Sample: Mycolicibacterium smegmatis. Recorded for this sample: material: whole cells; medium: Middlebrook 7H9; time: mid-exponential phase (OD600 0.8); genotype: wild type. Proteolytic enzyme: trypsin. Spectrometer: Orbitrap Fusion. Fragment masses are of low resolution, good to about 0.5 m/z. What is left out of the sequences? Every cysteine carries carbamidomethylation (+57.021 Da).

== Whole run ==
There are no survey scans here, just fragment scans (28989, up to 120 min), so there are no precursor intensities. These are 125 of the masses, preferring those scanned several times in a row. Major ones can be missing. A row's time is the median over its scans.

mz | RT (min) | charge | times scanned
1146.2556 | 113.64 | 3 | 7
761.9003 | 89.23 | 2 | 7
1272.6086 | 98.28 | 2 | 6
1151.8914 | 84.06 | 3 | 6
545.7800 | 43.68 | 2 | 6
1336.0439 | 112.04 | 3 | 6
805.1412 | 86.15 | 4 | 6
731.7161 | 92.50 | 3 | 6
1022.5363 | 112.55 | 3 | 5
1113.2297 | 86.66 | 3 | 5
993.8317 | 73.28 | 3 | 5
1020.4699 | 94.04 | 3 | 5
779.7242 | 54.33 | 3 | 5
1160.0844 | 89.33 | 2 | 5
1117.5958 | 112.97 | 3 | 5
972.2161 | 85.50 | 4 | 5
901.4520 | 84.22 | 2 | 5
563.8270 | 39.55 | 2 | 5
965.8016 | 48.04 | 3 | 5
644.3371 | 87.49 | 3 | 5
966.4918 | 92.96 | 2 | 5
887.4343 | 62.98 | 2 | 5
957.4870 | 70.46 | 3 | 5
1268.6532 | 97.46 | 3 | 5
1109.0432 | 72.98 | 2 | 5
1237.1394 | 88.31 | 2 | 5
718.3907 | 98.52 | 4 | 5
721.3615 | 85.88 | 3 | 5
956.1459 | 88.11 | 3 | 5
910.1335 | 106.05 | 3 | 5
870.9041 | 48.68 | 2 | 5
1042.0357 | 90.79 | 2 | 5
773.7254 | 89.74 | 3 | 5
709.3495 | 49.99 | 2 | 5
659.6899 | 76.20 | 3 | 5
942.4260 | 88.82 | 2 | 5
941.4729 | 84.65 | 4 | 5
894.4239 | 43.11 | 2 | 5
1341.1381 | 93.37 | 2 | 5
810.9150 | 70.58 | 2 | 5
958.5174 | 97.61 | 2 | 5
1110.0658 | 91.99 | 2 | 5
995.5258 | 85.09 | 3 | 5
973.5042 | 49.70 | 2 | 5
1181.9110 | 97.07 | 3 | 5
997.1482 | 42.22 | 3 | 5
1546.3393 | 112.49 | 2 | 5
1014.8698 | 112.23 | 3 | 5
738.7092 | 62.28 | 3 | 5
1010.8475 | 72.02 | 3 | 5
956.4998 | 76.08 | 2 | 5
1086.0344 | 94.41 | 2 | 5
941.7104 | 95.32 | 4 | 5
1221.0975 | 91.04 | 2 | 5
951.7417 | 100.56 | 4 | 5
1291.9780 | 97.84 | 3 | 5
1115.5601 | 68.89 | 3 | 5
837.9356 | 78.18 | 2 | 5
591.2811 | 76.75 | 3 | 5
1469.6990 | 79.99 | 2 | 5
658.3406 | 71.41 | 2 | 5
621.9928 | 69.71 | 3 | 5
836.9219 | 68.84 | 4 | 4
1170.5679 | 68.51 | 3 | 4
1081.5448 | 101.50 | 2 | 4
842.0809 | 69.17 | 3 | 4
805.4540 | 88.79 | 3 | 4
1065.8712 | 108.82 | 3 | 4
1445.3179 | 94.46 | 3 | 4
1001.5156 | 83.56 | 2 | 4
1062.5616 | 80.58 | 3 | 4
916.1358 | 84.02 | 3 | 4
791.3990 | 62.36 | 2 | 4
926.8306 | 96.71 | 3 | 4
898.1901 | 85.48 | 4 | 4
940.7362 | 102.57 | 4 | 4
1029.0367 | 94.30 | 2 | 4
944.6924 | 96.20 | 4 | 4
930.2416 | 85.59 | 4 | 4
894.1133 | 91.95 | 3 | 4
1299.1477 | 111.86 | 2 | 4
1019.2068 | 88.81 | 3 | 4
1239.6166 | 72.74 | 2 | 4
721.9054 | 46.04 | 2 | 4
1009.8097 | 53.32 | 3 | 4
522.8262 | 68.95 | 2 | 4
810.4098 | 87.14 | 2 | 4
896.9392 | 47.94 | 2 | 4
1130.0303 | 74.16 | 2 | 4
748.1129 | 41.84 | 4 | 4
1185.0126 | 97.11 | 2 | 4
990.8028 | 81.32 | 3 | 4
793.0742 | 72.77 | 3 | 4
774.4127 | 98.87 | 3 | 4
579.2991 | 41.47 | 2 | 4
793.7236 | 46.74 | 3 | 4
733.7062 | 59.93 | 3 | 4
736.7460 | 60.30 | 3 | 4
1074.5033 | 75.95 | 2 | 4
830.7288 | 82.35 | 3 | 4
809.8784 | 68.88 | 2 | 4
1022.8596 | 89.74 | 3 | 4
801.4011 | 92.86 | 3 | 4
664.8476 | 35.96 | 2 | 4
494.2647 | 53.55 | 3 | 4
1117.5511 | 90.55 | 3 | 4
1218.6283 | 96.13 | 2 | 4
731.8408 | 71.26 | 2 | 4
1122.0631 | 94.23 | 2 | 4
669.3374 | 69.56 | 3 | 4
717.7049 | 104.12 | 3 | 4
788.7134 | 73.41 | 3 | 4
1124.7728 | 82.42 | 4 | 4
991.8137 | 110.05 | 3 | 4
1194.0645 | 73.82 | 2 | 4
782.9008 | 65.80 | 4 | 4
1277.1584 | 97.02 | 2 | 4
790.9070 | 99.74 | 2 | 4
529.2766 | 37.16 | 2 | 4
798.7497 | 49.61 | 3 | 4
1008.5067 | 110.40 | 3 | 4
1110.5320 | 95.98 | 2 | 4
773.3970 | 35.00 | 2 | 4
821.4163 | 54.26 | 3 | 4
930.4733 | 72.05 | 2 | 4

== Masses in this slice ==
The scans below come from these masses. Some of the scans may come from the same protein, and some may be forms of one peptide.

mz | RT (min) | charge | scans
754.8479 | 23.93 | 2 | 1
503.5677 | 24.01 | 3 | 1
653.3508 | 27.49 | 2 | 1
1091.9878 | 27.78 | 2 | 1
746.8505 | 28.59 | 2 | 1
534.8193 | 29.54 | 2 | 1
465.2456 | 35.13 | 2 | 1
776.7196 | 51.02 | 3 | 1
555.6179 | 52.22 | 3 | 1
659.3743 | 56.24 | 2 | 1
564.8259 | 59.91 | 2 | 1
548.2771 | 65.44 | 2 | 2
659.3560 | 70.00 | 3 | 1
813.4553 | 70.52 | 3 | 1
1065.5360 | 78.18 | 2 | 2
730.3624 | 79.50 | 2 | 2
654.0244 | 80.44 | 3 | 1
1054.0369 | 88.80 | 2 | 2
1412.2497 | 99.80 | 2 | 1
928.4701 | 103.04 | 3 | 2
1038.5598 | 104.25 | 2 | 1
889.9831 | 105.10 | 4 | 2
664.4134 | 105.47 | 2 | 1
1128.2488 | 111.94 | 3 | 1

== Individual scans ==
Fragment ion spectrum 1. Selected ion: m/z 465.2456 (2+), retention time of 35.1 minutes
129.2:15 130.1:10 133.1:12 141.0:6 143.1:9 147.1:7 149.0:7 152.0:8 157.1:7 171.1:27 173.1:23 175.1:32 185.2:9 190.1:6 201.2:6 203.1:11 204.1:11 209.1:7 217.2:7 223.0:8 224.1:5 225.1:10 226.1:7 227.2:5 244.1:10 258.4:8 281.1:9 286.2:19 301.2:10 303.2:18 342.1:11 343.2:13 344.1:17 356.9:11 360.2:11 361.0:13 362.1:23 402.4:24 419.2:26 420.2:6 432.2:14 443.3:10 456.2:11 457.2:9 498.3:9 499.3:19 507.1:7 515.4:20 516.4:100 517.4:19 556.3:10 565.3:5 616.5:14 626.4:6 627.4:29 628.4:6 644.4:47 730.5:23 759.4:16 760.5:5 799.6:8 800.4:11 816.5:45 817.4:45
Interpretation: LGDQPPFR
Assignment confidence: high
From: Non-ribosomal peptide synthetase (mps1, Q3L892)
What each peak is: a2 (143.1) | y1-H2O (157.1) | b2 (171.1) | y1 (175.1) | b3 (286.2) | y3 (419.2) | y3 13C (420.2) | p-H2O++ (456.2) | y4-NH3 (499.3) | y4 (516.4) | y4 13C (517.4) | y5-H2O (626.4) | y5 (644.4) | y6 (759.4) | y6 13C (760.5) | y7 (816.5)

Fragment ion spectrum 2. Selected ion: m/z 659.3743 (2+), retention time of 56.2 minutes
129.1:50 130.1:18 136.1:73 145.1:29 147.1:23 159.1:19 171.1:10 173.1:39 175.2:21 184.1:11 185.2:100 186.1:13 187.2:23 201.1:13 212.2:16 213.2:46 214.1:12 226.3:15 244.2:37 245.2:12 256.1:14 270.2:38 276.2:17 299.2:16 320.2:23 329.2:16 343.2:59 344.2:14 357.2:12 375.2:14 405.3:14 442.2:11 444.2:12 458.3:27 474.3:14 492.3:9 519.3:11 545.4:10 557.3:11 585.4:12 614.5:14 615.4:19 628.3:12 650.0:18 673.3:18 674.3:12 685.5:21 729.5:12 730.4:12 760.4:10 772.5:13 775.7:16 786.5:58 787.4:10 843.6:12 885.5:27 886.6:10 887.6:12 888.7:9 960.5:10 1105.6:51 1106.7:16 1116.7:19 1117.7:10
Interpretation: LVGYVTGAVDPVK
Assignment confidence: high
From: Non-ribosomal peptide synthetase (mps1, Q3L892)
What each peak is: y1-H2O (129.1) | Imm-Y (136.1) | y1 (147.1) | a2 (185.2) | b2 (213.2) | b3 (270.2) | y3 (343.2) | a4 (405.3) | y4 (458.3) | y5 (557.3) | b6-H2O (615.4) | y6 (628.3) | y7 (685.5) | y8 (786.5) | y8 13C (787.4) | y9 (885.5) | y9 13C (886.6) | y11 (1105.6) | y11 13C (1106.7)

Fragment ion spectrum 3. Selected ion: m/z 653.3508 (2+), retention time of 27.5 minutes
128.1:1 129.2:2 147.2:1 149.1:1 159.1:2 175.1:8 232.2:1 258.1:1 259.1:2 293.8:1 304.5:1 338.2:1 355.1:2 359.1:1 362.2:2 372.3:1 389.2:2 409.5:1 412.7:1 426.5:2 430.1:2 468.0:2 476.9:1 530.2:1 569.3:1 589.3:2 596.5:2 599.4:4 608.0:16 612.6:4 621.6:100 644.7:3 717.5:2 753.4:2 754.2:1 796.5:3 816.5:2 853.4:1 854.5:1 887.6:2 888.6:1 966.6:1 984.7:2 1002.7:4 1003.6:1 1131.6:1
Interpretation: M[+15.9949]RDAVQTVITR
Assignment confidence: fairly high
From: Non-ribosomal peptide synthetase (mps1, Q3L892)
What each peak is: y1 (175.1) | y8 (887.6) | y8 13C (888.6)

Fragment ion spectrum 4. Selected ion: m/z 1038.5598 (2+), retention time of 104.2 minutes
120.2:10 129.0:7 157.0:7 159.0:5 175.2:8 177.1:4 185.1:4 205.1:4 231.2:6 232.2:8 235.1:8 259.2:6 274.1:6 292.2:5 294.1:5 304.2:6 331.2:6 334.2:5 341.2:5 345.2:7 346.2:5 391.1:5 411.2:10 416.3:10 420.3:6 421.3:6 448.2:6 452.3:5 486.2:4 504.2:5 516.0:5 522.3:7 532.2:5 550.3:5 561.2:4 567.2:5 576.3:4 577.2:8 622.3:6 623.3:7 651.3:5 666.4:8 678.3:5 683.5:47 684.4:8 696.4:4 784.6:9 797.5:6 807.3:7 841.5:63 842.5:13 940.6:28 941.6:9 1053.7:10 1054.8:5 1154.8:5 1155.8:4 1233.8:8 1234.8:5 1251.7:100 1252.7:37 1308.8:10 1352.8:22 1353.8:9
Interpretation: GVFSGFETPTLVGTPGLALGR
Assignment confidence: high
From: Non-ribosomal peptide synthetase (mps1, Q3L892)
What each peak is: Imm-F (120.2) | a2 (129.0) | y1 (175.2) | y2 (232.2) | b3 (304.2) | y3 (345.2) | b4 (391.1) | y4 (416.3) | a5 (420.3) | b5 (448.2) | a6 (567.2) | b6-H2O (577.2) | y7-NH3 (666.4) | y7 (683.5) | y7 13C (684.4) | a7 (696.4) | y8 (784.6) | a8 (797.5) | b8-H2O (807.3) | y9 (841.5) | y9 13C (842.5) | y10 (940.6) | y10 13C (941.6) | y11 (1053.7) | y11 13C (1054.8) | y12 (1154.8) | y12 13C (1155.8) | y13-H2O (1233.8) | y13 (1251.7) | y13 13C (1252.7) | y14 (1352.8) | y14 13C (1353.8)

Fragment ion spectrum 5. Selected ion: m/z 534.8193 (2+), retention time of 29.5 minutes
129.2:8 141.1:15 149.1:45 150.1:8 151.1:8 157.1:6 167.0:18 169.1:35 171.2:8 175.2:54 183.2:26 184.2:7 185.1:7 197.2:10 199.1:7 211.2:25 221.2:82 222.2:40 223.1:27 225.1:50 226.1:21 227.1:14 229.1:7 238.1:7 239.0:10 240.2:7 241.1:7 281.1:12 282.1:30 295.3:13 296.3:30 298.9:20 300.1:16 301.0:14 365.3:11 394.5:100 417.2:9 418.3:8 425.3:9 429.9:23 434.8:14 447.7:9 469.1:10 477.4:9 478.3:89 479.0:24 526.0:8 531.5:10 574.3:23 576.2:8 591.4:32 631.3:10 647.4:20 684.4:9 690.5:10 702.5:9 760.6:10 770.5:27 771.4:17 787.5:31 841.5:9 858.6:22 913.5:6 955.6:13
Interpretation: LPAPVPYRR
Assignment confidence: high
From: Non-ribosomal peptide synthetase (mps1, Q3L892)
What each peak is: y1-H2O (157.1) | y1 (175.2) | a2 (183.2) | b2 (211.2) | b3 (282.1) | y4++ (296.3) | y6++ (394.5) | y7++ (429.9) | b5 or y8++ (478.3) | p-H2O++ (526.0) | y4-NH3 (574.3) | y4 (591.4) | y5 (690.5) | y6-NH3 (770.5) | y6-NH3 13C (771.4) | y6 (787.5) | y7-NH3 (841.5) | y7 (858.6) | y8 (955.6)

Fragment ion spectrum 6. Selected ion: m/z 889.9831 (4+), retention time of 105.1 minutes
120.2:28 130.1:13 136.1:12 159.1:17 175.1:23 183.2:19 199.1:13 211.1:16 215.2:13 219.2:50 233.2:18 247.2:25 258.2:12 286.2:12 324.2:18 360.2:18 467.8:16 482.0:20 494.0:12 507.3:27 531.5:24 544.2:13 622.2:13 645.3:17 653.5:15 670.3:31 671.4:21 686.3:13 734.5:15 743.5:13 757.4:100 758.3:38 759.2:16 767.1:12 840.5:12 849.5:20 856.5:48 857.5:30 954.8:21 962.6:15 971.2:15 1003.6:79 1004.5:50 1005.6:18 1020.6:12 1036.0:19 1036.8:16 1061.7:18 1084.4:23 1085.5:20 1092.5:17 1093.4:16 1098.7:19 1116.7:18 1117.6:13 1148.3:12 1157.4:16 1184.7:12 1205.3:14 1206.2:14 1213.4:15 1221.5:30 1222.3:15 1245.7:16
Interpretation: FVLTNHHIVLDGWSKPILLQEIFVSYFGQR
Assignment confidence: high
From: Non-ribosomal peptide synthetase (mps1, Q3L892)
What each peak is: Imm-Y (136.1) | Imm-W (159.1) | y1 (175.1) | a2 (219.2) | b2 (247.2) | y2-NH3 (286.2) | y3 (360.2) | b8++ (482.0) | y4 (507.3) | b9++ (531.5) | b11++ (645.3) | y5 (670.3) | y6 (757.4) | y6 13C (758.3) | b13++ (767.1) | b7 (849.5) | y7 (856.5) | y7 13C (857.5) | b8 (962.6) | y8 (1003.6) | y8 13C (1004.5) | b18++ (1036.0) | b9 (1061.7) | b19++ (1092.5) | y9 (1116.7) | y9 13C (1117.6) | b21++ (1221.5) | y10 (1245.7)

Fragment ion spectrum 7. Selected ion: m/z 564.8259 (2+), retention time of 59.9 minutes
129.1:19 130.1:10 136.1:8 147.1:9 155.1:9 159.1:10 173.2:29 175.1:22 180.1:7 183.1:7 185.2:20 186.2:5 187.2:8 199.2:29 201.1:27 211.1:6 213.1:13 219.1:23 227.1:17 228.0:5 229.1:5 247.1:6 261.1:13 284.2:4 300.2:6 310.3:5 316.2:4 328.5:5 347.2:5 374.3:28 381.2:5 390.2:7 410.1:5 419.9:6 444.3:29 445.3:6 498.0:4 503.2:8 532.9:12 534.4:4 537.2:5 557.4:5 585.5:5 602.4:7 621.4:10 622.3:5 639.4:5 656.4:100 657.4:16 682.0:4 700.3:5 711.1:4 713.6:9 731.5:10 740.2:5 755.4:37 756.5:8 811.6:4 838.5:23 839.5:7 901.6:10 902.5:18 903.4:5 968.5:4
Interpretation: LLM[+15.9949]VPDAVVR
Assignment confidence: high
From: Non-ribosomal peptide synthetase (mps1, Q3L892)
What each peak is: y1 (175.1) | a2 (199.2) | b2 (227.1) | b3 (374.3) | y4 (444.3) | y6-NH3 (639.4) | y6 (656.4) | y6 13C (657.4) | y7 (755.4) | y8 (902.5) | y8 13C (903.4)

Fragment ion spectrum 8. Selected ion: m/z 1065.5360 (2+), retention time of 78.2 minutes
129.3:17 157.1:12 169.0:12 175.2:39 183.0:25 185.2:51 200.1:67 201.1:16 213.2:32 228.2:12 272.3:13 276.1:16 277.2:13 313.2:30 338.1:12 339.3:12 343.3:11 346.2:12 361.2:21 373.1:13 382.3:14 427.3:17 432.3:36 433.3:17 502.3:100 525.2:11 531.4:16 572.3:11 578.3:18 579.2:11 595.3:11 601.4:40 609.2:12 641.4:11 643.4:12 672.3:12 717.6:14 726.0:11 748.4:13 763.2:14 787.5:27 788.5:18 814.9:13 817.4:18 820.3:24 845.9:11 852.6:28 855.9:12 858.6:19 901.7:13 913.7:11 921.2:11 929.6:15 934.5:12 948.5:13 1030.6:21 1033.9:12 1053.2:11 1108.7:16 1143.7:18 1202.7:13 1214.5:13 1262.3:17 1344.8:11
Interpretation: AQLNPATGSM[+15.9949]LTAAWVPETR
Assignment confidence: high
From: Non-ribosomal peptide synthetase (mps1, Q3L892)
What each peak is: y1-H2O (157.1) | y1 (175.2) | b2 (200.1) | y2 (276.1) | b3 (313.2) | b4 (427.3) | y4 (502.3) | y10++ (572.3) | b6-NH3 (578.3) | b6 (595.3) | y5 (601.4) | y6 (787.5) | y6 13C (788.5) | y16++ (852.6) | y7 (858.6) | y8 (929.6) | y9 (1030.6) | y10 (1143.7)

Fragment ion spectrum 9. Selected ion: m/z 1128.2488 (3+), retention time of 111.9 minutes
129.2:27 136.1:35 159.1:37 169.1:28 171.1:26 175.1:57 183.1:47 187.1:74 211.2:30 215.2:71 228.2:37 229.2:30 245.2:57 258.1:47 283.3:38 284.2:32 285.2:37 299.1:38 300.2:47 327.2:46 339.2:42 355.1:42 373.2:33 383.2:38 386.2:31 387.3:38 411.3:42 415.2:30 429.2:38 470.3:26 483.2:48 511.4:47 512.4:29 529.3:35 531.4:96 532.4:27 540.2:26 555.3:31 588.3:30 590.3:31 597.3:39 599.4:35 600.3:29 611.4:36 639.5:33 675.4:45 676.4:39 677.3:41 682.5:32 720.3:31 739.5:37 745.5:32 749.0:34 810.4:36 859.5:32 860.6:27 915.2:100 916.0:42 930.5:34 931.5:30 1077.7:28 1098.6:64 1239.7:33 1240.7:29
Interpretation: EIGEADLANSTSPIGVPLEHLSFFVLDGWLR
Assignment confidence: fairly high
From: Non-ribosomal peptide synthetase (mps1, Q3L892)
What each peak is: Imm-W (159.1) | y1 (175.1) | a2 (215.2) | b3 (300.2) | b4 (429.2) | y4 (531.4) | y4 13C (532.4) | y15++ (915.2) | y19++ (1098.6) | y10 (1239.7) | y10 13C (1240.7)

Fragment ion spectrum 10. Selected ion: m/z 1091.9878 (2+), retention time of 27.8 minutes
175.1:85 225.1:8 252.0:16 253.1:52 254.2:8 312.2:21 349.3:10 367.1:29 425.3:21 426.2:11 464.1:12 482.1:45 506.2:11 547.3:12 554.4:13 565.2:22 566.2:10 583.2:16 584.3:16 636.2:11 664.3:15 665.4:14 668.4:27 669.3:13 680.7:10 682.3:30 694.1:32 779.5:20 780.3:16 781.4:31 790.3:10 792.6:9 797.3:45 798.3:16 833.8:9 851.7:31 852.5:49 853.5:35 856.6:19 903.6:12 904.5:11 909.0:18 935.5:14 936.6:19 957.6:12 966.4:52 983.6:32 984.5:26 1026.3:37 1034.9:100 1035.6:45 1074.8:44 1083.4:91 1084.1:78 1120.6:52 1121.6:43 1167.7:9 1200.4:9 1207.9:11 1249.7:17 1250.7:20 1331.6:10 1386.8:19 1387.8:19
Interpretation: DHNDTVDHEHMALNEIHR
Assignment confidence: high
From: Non-ribosomal peptide synthetase (mps1, Q3L892)
What each peak is: y1 (175.1) | a2 (225.1) | b2 (253.1) | y2 (312.2) | b3 (367.1) | y3 (425.3) | b4-H2O (464.1) | b4 (482.1) | y4 (554.4) | b5-H2O (565.2) | b5 (583.2) | b6-H2O (664.3) | y5 (668.4) | y5 13C (669.3) | b6 (682.3) | y11++ (694.1) | y6 (781.4) | b7 (797.3) | b7 13C (798.3) | y14++ (851.7) | y7 (852.5) | y7 13C (853.5) | y15++ (909.0) | b16++ (936.6) | y16++ or y8-NH3 (966.4) | y8 (983.6) | y17++ (1034.9) | p-H2O++ (1083.4) | y9 (1120.6) | y9 13C (1121.6) | b10 (1200.4) | y10 (1249.7) | b11 (1331.6) | y11 (1386.8) | y11 13C (1387.8)

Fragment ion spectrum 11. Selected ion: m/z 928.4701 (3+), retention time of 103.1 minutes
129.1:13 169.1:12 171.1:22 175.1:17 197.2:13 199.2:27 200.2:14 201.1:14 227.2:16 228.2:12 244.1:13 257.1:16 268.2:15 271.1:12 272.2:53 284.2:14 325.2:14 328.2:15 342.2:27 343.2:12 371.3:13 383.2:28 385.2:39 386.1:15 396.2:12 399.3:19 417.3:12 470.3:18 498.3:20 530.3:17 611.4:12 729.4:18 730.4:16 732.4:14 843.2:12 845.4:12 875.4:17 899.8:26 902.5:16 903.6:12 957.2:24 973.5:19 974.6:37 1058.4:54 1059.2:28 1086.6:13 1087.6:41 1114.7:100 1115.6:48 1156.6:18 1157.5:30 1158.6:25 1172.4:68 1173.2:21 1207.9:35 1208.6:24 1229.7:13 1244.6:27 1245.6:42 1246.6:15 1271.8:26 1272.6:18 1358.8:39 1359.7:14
Interpretation: LGAGAADLSDDLWRLDPDAVSLTAAGGR
Assignment confidence: fairly high
From: Non-ribosomal peptide synthetase (mps1, Q3L892)
What each peak is: b2 (171.1) | y1 (175.1) | y3-H2O or a4 (271.1) | y4-H2O or a5 (342.2) | y8 (732.4) | y16++ (843.2) | y17++ (899.8) | y10 (902.5) | y18++ (957.2) | y20++ (1058.4) | y12 or y21++ (1114.7) | y22++ (1172.4) | y23++ (1207.9) | y13 (1229.7) | y25++ (1271.8)

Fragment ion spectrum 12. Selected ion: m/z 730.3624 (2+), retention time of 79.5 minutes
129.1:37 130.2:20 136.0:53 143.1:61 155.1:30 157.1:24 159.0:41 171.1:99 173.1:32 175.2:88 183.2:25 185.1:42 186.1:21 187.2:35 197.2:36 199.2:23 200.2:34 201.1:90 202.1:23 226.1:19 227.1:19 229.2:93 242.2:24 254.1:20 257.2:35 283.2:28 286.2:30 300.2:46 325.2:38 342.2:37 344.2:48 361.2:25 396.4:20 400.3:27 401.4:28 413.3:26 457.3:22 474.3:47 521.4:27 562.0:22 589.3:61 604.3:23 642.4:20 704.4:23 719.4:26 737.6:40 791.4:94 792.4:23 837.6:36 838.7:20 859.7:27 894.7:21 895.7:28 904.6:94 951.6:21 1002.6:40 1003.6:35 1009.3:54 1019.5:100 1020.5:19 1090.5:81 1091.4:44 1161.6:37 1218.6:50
Interpretation: LGAGAADLSDDLWR
Assignment confidence: high
From: Non-ribosomal peptide synthetase (mps1, Q3L892)
What each peak is: a2 (143.1) | y1-H2O (157.1) | Imm-W (159.0) | b2 (171.1) | y1 (175.2) | b3 (242.2) | a5 (342.2) | y2 (361.2) | a6 (413.3) | y3-NH3 (457.3) | y3 (474.3) | y4 (589.3) | y5 (704.4) | y6 (791.4) | y6 13C (792.4) | y7 (904.6) | y8 (1019.5) | y8 13C (1020.5) | y9 (1090.5) | y9 13C (1091.4) | y10 (1161.6) | y11 (1218.6)

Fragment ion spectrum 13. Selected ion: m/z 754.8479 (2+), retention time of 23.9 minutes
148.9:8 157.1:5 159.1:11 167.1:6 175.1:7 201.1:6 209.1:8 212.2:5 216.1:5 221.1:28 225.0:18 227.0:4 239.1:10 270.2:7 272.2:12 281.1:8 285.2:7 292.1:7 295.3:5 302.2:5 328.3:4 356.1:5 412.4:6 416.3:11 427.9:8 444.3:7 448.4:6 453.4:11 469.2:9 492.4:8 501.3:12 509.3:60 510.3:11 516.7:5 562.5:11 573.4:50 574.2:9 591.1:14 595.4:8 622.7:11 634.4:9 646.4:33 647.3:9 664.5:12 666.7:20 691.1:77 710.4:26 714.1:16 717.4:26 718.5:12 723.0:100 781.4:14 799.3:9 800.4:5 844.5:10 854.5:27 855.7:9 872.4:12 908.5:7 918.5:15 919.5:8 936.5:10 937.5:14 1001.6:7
Interpretation: LSGWM[+15.9949]HAHPGM[+15.9949]PR
Assignment confidence: high
From: Non-ribosomal peptide synthetase (mps1, Q3L892)
What each peak is: y1-H2O (157.1) | Imm-W (159.1) | y1 (175.1) | b2 (201.1) | y2 (272.2) | a4 (416.3) | b4 (444.3) | y5 (573.4) | y5 13C (574.2) | y6 (710.4) | y7 or b7-H2O (781.4) | b7 (799.3) | b7 13C (800.4) | a8 (908.5) | y8 or b8-H2O (918.5) | b8 (936.5)

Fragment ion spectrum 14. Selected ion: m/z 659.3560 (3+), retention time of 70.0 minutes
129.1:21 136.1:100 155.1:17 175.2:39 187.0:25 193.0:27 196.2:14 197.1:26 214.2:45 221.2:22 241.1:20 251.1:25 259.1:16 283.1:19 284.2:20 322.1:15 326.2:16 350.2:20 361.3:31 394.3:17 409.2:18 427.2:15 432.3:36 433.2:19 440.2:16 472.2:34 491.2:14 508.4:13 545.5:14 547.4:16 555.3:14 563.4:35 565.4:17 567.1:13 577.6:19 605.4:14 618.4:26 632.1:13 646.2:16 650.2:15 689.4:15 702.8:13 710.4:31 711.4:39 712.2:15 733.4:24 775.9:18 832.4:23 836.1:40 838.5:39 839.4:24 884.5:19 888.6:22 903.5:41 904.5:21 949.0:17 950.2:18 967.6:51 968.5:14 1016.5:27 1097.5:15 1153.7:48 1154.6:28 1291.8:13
Interpretation: QLALM[+15.9949]IHHLAVDAVSWR
Assignment confidence: high
From: Non-ribosomal peptide synthetase (mps1, Q3L892)
What each peak is: y1 (175.2) | a2 (214.2) | y2 (361.3) | y4 (547.4) | b5-H2O or y14+++ (555.3) | y10++ (577.6) | y5 (618.4) | y11++ (646.2) | y12++ (702.8) | y6 (733.4) | y13++ (775.9) | y7 (832.4) | y8 (903.5) | y8 13C (904.5) | y9 (1016.5) | y10 (1153.7) | y10 13C (1154.6)

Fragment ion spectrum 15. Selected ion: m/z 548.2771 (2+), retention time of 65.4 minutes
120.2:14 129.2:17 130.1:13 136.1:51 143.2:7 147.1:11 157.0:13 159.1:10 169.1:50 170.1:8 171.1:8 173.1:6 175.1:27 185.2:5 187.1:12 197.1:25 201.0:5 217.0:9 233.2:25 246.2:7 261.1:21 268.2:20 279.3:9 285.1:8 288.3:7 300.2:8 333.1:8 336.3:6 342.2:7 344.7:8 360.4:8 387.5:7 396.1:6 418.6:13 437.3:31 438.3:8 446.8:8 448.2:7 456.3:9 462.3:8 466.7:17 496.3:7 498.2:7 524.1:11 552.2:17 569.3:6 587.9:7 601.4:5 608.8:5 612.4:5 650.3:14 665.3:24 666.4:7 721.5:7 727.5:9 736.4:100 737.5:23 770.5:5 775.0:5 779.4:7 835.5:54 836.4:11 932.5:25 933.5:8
Interpretation: YPVALDFDR
Assignment confidence: high
From: Non-ribosomal peptide synthetase (mps1, Q3L892)
What each peak is: Imm-F (120.2) | y1 (175.1) | a2 (233.2) | b2 (261.1) | y5++ (333.1) | b3-H2O (342.2) | y3 (437.3) | y3 13C (438.3) | y8++ (466.7) | y4 (552.2) | y5 (665.3) | y5 13C (666.4) | y6 (736.4) | y6 13C (737.5) | y7 (835.5) | y7 13C (836.4) | y8 (932.5) | y8 13C (933.5)

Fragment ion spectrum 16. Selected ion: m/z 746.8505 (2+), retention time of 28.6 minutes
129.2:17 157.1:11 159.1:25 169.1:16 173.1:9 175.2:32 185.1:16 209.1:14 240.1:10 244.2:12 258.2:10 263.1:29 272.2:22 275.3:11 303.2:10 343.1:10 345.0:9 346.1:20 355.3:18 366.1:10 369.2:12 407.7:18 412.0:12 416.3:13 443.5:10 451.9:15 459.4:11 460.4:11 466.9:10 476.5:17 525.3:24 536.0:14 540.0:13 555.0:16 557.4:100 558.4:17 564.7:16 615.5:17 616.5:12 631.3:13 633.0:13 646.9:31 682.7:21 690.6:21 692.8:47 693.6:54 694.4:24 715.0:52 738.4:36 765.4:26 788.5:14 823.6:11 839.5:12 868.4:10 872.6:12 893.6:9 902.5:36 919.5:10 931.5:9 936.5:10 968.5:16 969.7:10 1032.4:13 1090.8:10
Relative to scan 13, this peptide measures about 15.99 Da lighter. Recurring here: scan 13's b8, y1 and y2. Shifted by that mass: scan 13's y5 to 557.4, y6 to 694.4.
Interpretation: LSGWM[+15.9949]HAHPGMPR
Assignment confidence: high
From: Non-ribosomal peptide synthetase (mps1, Q3L892)
What each peak is: y1-H2O (157.1) | Imm-W (159.1) | a2 (173.1) | y1 (175.2) | b3-H2O (240.1) | b3 (258.2) | y2 (272.2) | a4 (416.3) | y8++ (451.9) | y9++ (525.3) | y5 (557.4) | y5 13C (558.4) | y11++ (646.9) | y12++ (690.6) | y6 (694.4) | y7 (765.4) | y8 (902.5) | b8 (936.5)

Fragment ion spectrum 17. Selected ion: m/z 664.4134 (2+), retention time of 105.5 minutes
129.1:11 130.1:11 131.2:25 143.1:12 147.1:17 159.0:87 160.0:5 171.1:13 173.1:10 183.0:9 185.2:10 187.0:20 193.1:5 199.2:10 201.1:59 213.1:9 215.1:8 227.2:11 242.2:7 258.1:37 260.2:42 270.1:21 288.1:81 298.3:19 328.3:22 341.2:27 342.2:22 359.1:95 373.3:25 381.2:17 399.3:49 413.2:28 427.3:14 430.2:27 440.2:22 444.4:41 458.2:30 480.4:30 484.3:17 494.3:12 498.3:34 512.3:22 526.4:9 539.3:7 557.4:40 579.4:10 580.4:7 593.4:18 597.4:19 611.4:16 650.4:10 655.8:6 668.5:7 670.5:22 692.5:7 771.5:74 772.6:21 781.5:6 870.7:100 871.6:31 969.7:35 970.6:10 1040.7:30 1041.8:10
Interpretation: TGEAVVTILAILK
Assignment confidence: high
From: Non-ribosomal peptide synthetase (mps1, Q3L892)
What each peak is: y1-H2O (129.1) | a2 (131.2) | y1 (147.1) | b2 (159.0) | y2-H2O (242.2) | a3 or y2 (260.2) | b3-H2O (270.1) | b3 (288.1) | b4-H2O (341.2) | b4 (359.1) | y3 (373.3) | y4-NH3 (427.3) | a5 (430.2) | b5-H2O (440.2) | y4 (444.4) | b5 (458.2) | y5 (557.4) | y6 (670.5) | y7 (771.5) | y7 13C (772.6) | y8 (870.7) | y8 13C (871.6) | y9 (969.7) | y9 13C (970.6) | y10 (1040.7) | y10 13C (1041.8)

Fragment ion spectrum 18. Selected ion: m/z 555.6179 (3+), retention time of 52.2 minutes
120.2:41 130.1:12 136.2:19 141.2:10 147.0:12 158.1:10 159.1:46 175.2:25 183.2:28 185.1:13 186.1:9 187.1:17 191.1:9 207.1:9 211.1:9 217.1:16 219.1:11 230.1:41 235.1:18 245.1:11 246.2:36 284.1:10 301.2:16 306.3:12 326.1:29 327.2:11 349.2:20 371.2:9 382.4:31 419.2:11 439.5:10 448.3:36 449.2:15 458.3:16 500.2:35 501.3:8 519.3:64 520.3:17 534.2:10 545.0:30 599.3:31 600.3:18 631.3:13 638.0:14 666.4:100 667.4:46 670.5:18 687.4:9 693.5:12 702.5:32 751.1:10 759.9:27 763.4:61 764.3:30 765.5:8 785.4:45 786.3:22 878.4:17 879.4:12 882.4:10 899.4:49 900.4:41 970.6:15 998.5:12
Interpretation: TGAAYLPIDPAHPDAR
Assignment confidence: high
From: Non-ribosomal peptide synthetase (mps1, Q3L892)
What each peak is: Imm-Y (136.2) | y1-NH3 (158.1) | b2 (159.1) | y1 (175.2) | b3 (230.1) | y2 (246.2) | b4 (301.2) | y7++ (382.4) | y4 (458.3) | b10++ (500.2) | y10++ (545.0) | y6 (666.4) | y6 13C (667.4) | y7 (763.4) | y7 13C (764.3) | y8 (878.4) | y8 13C (879.4)

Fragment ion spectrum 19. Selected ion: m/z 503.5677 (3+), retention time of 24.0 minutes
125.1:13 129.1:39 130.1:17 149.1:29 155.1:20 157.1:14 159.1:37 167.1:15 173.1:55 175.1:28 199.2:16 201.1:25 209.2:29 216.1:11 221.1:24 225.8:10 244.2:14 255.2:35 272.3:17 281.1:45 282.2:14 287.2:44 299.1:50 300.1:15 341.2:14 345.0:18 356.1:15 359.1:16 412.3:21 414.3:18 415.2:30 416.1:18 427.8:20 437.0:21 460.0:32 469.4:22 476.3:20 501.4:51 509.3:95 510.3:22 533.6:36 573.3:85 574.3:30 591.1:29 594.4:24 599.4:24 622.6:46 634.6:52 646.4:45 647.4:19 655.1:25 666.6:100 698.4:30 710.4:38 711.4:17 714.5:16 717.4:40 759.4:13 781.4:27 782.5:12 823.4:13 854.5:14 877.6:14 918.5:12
The same neutral mass as scan 13, in a different charge state and at about the same time. The peaks in common include that scan's b2, y1, y2, y5 and y6.
Interpretation: LSGWM[+15.9949]HAHPGM[+15.9949]PR
Assignment confidence: high
From: Non-ribosomal peptide synthetase (mps1, Q3L892)
What each peak is: y1-H2O (157.1) | Imm-W (159.1) | a2 (173.1) | y1 (175.1) | b2 (201.1) | y2 (272.3) | y5++ (287.2) | y11+++ (437.0) | y8++ (460.0) | y4 (476.3) | y9++ (533.6) | y5 (573.3) | y5 13C (574.3) | b5 (591.1) | y11++ (655.1) | y12++ (698.4) | y6 (710.4) | y6 13C (711.4) | y7 (781.4) | y7 13C (782.5) | y8 (918.5)

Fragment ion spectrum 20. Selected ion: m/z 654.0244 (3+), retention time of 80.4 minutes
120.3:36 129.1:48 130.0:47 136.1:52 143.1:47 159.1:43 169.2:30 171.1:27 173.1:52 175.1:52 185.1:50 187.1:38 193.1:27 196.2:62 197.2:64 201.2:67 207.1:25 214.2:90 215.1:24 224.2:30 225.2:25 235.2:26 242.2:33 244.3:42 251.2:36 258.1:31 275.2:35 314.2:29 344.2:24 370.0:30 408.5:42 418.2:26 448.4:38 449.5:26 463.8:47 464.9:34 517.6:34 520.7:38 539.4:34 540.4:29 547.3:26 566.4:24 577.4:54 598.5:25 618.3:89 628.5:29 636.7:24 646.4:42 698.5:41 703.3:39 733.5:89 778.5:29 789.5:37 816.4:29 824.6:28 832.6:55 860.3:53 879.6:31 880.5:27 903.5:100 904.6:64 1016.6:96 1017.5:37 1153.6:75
Relative to scan 14, this peptide measures about 15.99 Da lighter. Recurring here: scan 14's y4, y5, y6, y7, y8, y9, y10 and y10++.
Interpretation: QLALMIHHLAVDAVSWR
Assignment confidence: high
From: Non-ribosomal peptide synthetase (mps1, Q3L892)
What each peak is: Imm-W (159.1) | y1 (175.1) | a2 (214.2) | b2-H2O (224.2) | b2 (242.2) | y2-NH3 (344.2) | y3 or b12+++ (448.4) | b5-H2O (539.4) | y4 (547.3) | y10++ (577.4) | y5 (618.3) | y6 (733.5) | b7-H2O (789.5) | y14++ (824.6) | y7 (832.6) | y15++ (860.3) | y8 (903.5) | y8 13C (904.6) | y9 (1016.6) | y9 13C (1017.5) | y10 (1153.6)

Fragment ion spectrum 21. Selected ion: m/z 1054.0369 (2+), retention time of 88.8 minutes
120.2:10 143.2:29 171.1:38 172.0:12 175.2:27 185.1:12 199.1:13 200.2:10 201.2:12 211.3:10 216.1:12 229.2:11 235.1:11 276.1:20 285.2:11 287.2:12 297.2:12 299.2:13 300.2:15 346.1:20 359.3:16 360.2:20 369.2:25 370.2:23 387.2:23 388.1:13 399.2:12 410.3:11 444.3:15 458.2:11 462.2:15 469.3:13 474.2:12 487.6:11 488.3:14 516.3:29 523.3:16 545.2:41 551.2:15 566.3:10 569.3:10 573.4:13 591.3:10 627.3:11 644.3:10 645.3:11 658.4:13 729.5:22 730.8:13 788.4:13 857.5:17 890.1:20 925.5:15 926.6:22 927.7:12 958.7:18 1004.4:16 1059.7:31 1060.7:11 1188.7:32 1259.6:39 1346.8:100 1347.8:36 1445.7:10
Interpretation: AVESFQVSAETTQALGELAR
Assignment confidence: high
From: Non-ribosomal peptide synthetase (mps1, Q3L892)
What each peak is: Imm-F (120.2) | a2 (143.2) | b2 (171.1) | y1 (175.2) | y2-NH3 (229.2) | b3 (300.2) | y3 (359.3) | b4-H2O (369.2) | b4 (387.2) | y4 (488.3) | b5-H2O (516.3) | y5 (545.2) | b6-H2O (644.3) | b6-NH3 (645.3) | y6 (658.4) | y7 (729.5) | y8 (857.5) | y9 (958.7) | y10 (1059.7) | y10 13C (1060.7) | y11 (1188.7) | y12 (1259.6) | y13 (1346.8) | y13 13C (1347.8) | y14 (1445.7)

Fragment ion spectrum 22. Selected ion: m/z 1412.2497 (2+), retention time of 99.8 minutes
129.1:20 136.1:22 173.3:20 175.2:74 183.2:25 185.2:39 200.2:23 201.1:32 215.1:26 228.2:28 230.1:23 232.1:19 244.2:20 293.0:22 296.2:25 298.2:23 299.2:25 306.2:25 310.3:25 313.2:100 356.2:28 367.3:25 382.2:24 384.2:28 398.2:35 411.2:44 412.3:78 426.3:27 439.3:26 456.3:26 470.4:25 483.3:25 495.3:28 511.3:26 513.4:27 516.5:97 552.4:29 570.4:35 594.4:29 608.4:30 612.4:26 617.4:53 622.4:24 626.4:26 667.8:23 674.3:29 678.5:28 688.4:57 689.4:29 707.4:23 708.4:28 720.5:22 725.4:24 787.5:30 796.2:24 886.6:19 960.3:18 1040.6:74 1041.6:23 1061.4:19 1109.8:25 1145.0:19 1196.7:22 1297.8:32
Interpretation: LAQVVTLADGESGVADTGVGPVVATPIMR
Assignment confidence: high
From: Non-ribosomal peptide synthetase (mps1, Q3L892)
What each peak is: y1 (175.2) | b2 (185.2) | b3-NH3 (296.2) | y2 (306.2) | b3 (313.2) | a4 (384.2) | b4 (412.3) | a5 (483.3) | b5 (511.3) | y4 (516.5) | b6-H2O (594.4) | b6 (612.4) | y5 (617.4) | y6 (688.4) | y6 13C (689.4) | b7-H2O (707.4) | b7-NH3 (708.4) | b7 (725.4) | y7 (787.5) | y8 (886.6) | y10 (1040.6) | y10 13C (1041.6) | y12 (1196.7) | y13 (1297.8)

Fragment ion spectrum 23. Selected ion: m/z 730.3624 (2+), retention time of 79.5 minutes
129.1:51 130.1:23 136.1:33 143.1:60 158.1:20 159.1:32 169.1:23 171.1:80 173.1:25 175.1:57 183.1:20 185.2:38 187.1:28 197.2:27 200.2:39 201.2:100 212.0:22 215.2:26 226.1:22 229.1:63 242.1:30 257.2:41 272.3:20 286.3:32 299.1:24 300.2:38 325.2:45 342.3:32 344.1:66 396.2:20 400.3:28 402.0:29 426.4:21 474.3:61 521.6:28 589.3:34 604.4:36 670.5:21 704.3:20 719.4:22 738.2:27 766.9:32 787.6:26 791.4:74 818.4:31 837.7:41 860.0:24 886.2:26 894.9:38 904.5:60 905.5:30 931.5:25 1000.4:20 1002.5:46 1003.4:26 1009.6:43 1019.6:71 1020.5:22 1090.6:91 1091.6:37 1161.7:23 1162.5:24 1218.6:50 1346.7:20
Same precursor as scan 12 and at about the same time. Recurring here: scan 12's y4, y5, y6, y7, y8, y9, y10 and y11.
Interpretation: LGAGAADLSDDLWR
Assignment confidence: high
From: Non-ribosomal peptide synthetase (mps1, Q3L892)
What each peak is: a2 (143.1) | y1-NH3 (158.1) | Imm-W (159.1) | b2 (171.1) | y1 (175.1) | b3 (242.1) | b4 (299.1) | a5 (342.3) | y3 (474.3) | y4 (589.3) | y5 (704.3) | y6 (791.4) | y7 (904.5) | y7 13C (905.5) | y8 (1019.6) | y8 13C (1020.5) | y9 (1090.6) | y9 13C (1091.6) | y10 (1161.7) | y11 (1218.6) | y13 (1346.7)

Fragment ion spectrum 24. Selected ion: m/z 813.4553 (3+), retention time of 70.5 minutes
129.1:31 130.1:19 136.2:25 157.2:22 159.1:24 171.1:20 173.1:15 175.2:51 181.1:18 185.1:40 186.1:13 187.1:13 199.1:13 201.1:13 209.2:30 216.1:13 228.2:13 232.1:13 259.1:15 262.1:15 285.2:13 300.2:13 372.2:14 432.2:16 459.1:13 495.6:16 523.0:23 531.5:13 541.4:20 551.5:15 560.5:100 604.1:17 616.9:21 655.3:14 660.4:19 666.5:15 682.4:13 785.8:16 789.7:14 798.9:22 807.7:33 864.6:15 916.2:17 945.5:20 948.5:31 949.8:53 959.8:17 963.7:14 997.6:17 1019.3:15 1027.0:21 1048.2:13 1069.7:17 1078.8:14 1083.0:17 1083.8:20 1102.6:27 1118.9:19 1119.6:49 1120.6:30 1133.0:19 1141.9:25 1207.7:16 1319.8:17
Interpretation: AVLTRPAPALESIPASFAESVRR
Assignment confidence: fairly high
From: Non-ribosomal peptide synthetase (mps1, Q3L892)
What each peak is: y1-H2O (157.2) | b2 (171.1) | y1 (175.2) | y4++ (259.1) | b5 (541.4) | b11++ (560.5) | b12++ (604.1) | y11++ (616.9) | b13++ or y12++ (660.4) | p-H2O+++ (807.7) | y7 (864.6) | y18++ (949.8) | b11-NH3 or y10-NH3 (1102.6) | y10 (1119.6) | y10 13C (1120.6) | b13 or y12 (1319.8)

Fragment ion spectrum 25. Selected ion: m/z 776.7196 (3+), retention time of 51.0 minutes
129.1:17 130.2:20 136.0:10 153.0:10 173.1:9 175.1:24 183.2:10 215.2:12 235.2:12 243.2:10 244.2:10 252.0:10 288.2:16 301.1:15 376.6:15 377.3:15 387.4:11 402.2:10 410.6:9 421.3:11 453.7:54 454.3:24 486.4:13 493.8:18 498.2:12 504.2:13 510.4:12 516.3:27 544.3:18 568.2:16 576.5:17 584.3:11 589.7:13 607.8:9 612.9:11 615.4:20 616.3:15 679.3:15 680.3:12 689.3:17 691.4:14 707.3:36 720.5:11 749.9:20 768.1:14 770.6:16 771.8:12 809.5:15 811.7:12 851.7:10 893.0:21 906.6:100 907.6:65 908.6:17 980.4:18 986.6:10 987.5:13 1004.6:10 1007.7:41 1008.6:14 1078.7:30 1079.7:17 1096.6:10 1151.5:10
Interpretation: EYNHYPLSM[+15.9949]VATPGHEVVLR
Assignment confidence: high
From: Non-ribosomal peptide synthetase (mps1, Q3L892)
What each peak is: Imm-Y (136.0) | y1 (175.1) | y2 (288.2) | y3 (387.4) | y8++ (453.7) | y4 (486.4) | a4 (516.3) | b4 (544.3) | b9++ (576.5) | y11++ or y16-H2O+++ (589.7) | y5 (615.4) | b5-H2O (689.3) | b5 (707.3) | y7 (809.5) | y15++ (811.7) | y16++ (893.0) | y8 (906.6) | y8 13C (907.6) | b8-NH3 (987.5) | y9 (1007.7) | y9 13C (1008.6) | y10 (1078.7) | y10 13C (1079.7) | b9 (1151.5)

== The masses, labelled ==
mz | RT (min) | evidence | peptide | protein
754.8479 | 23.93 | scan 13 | LSGWM[+15.9949]HAHPGM[+15.9949]PR | mps1
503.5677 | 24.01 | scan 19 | LSGWM[+15.9949]HAHPGM[+15.9949]PR | mps1
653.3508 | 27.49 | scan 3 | M[+15.9949]RDAVQTVITR | mps1
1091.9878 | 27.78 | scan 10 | DHNDTVDHEHMALNEIHR | mps1
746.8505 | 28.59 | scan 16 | LSGWM[+15.9949]HAHPGMPR | mps1
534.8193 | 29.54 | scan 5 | LPAPVPYRR | mps1
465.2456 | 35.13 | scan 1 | LGDQPPFR | mps1
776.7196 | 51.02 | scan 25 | EYNHYPLSM[+15.9949]VATPGHEVVLR | mps1
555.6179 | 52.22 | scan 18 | TGAAYLPIDPAHPDAR | mps1
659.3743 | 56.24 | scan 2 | LVGYVTGAVDPVK | mps1
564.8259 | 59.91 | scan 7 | LLM[+15.9949]VPDAVVR | mps1
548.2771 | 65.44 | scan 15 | YPVALDFDR | mps1
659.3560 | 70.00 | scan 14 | QLALM[+15.9949]IHHLAVDAVSWR | mps1
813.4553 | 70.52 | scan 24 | AVLTRPAPALESIPASFAESVRR | mps1
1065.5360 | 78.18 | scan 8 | AQLNPATGSM[+15.9949]LTAAWVPETR | mps1
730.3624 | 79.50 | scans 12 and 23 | LGAGAADLSDDLWR | mps1
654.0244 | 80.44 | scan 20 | QLALMIHHLAVDAVSWR | mps1
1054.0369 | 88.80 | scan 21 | AVESFQVSAETTQALGELAR | mps1
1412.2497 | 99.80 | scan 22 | LAQVVTLADGESGVADTGVGPVVATPIMR | mps1
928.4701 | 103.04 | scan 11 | LGAGAADLSDDLWRLDPDAVSLTAAGGR | mps1
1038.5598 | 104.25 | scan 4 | GVFSGFETPTLVGTPGLALGR | mps1
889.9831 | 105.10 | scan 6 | FVLTNHHIVLDGWSKPILLQEIFVSYFGQR | mps1
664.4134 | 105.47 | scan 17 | TGEAVVTILAILK | mps1
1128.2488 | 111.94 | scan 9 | EIGEADLANSTSPIGVPLEHLSFFVLDGWLR | mps1

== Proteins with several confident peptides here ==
- Scans 1, 2, 3, 4, 5, 6, 7, 8, 9, 10, 11, 12, 13, 14, 15, 16, 17, 18, 19, 20, 21, 22, 23, 24 and 25: 21 peptides of Non-ribosomal peptide synthetase (mps1, Q3L892). These scans cover residues 1815-1832, 1871-1890, 1946-1968, 2016-2044, 2163-2172, 2230-2242, 2260-2290, 2398-2410, 2526-2554, 2639-2675, 2829-2837, 2901-2928, 3061-3071, 3127-3134, 3147-3185, 3204-3224 and 3226-3245 of its 3431 residues.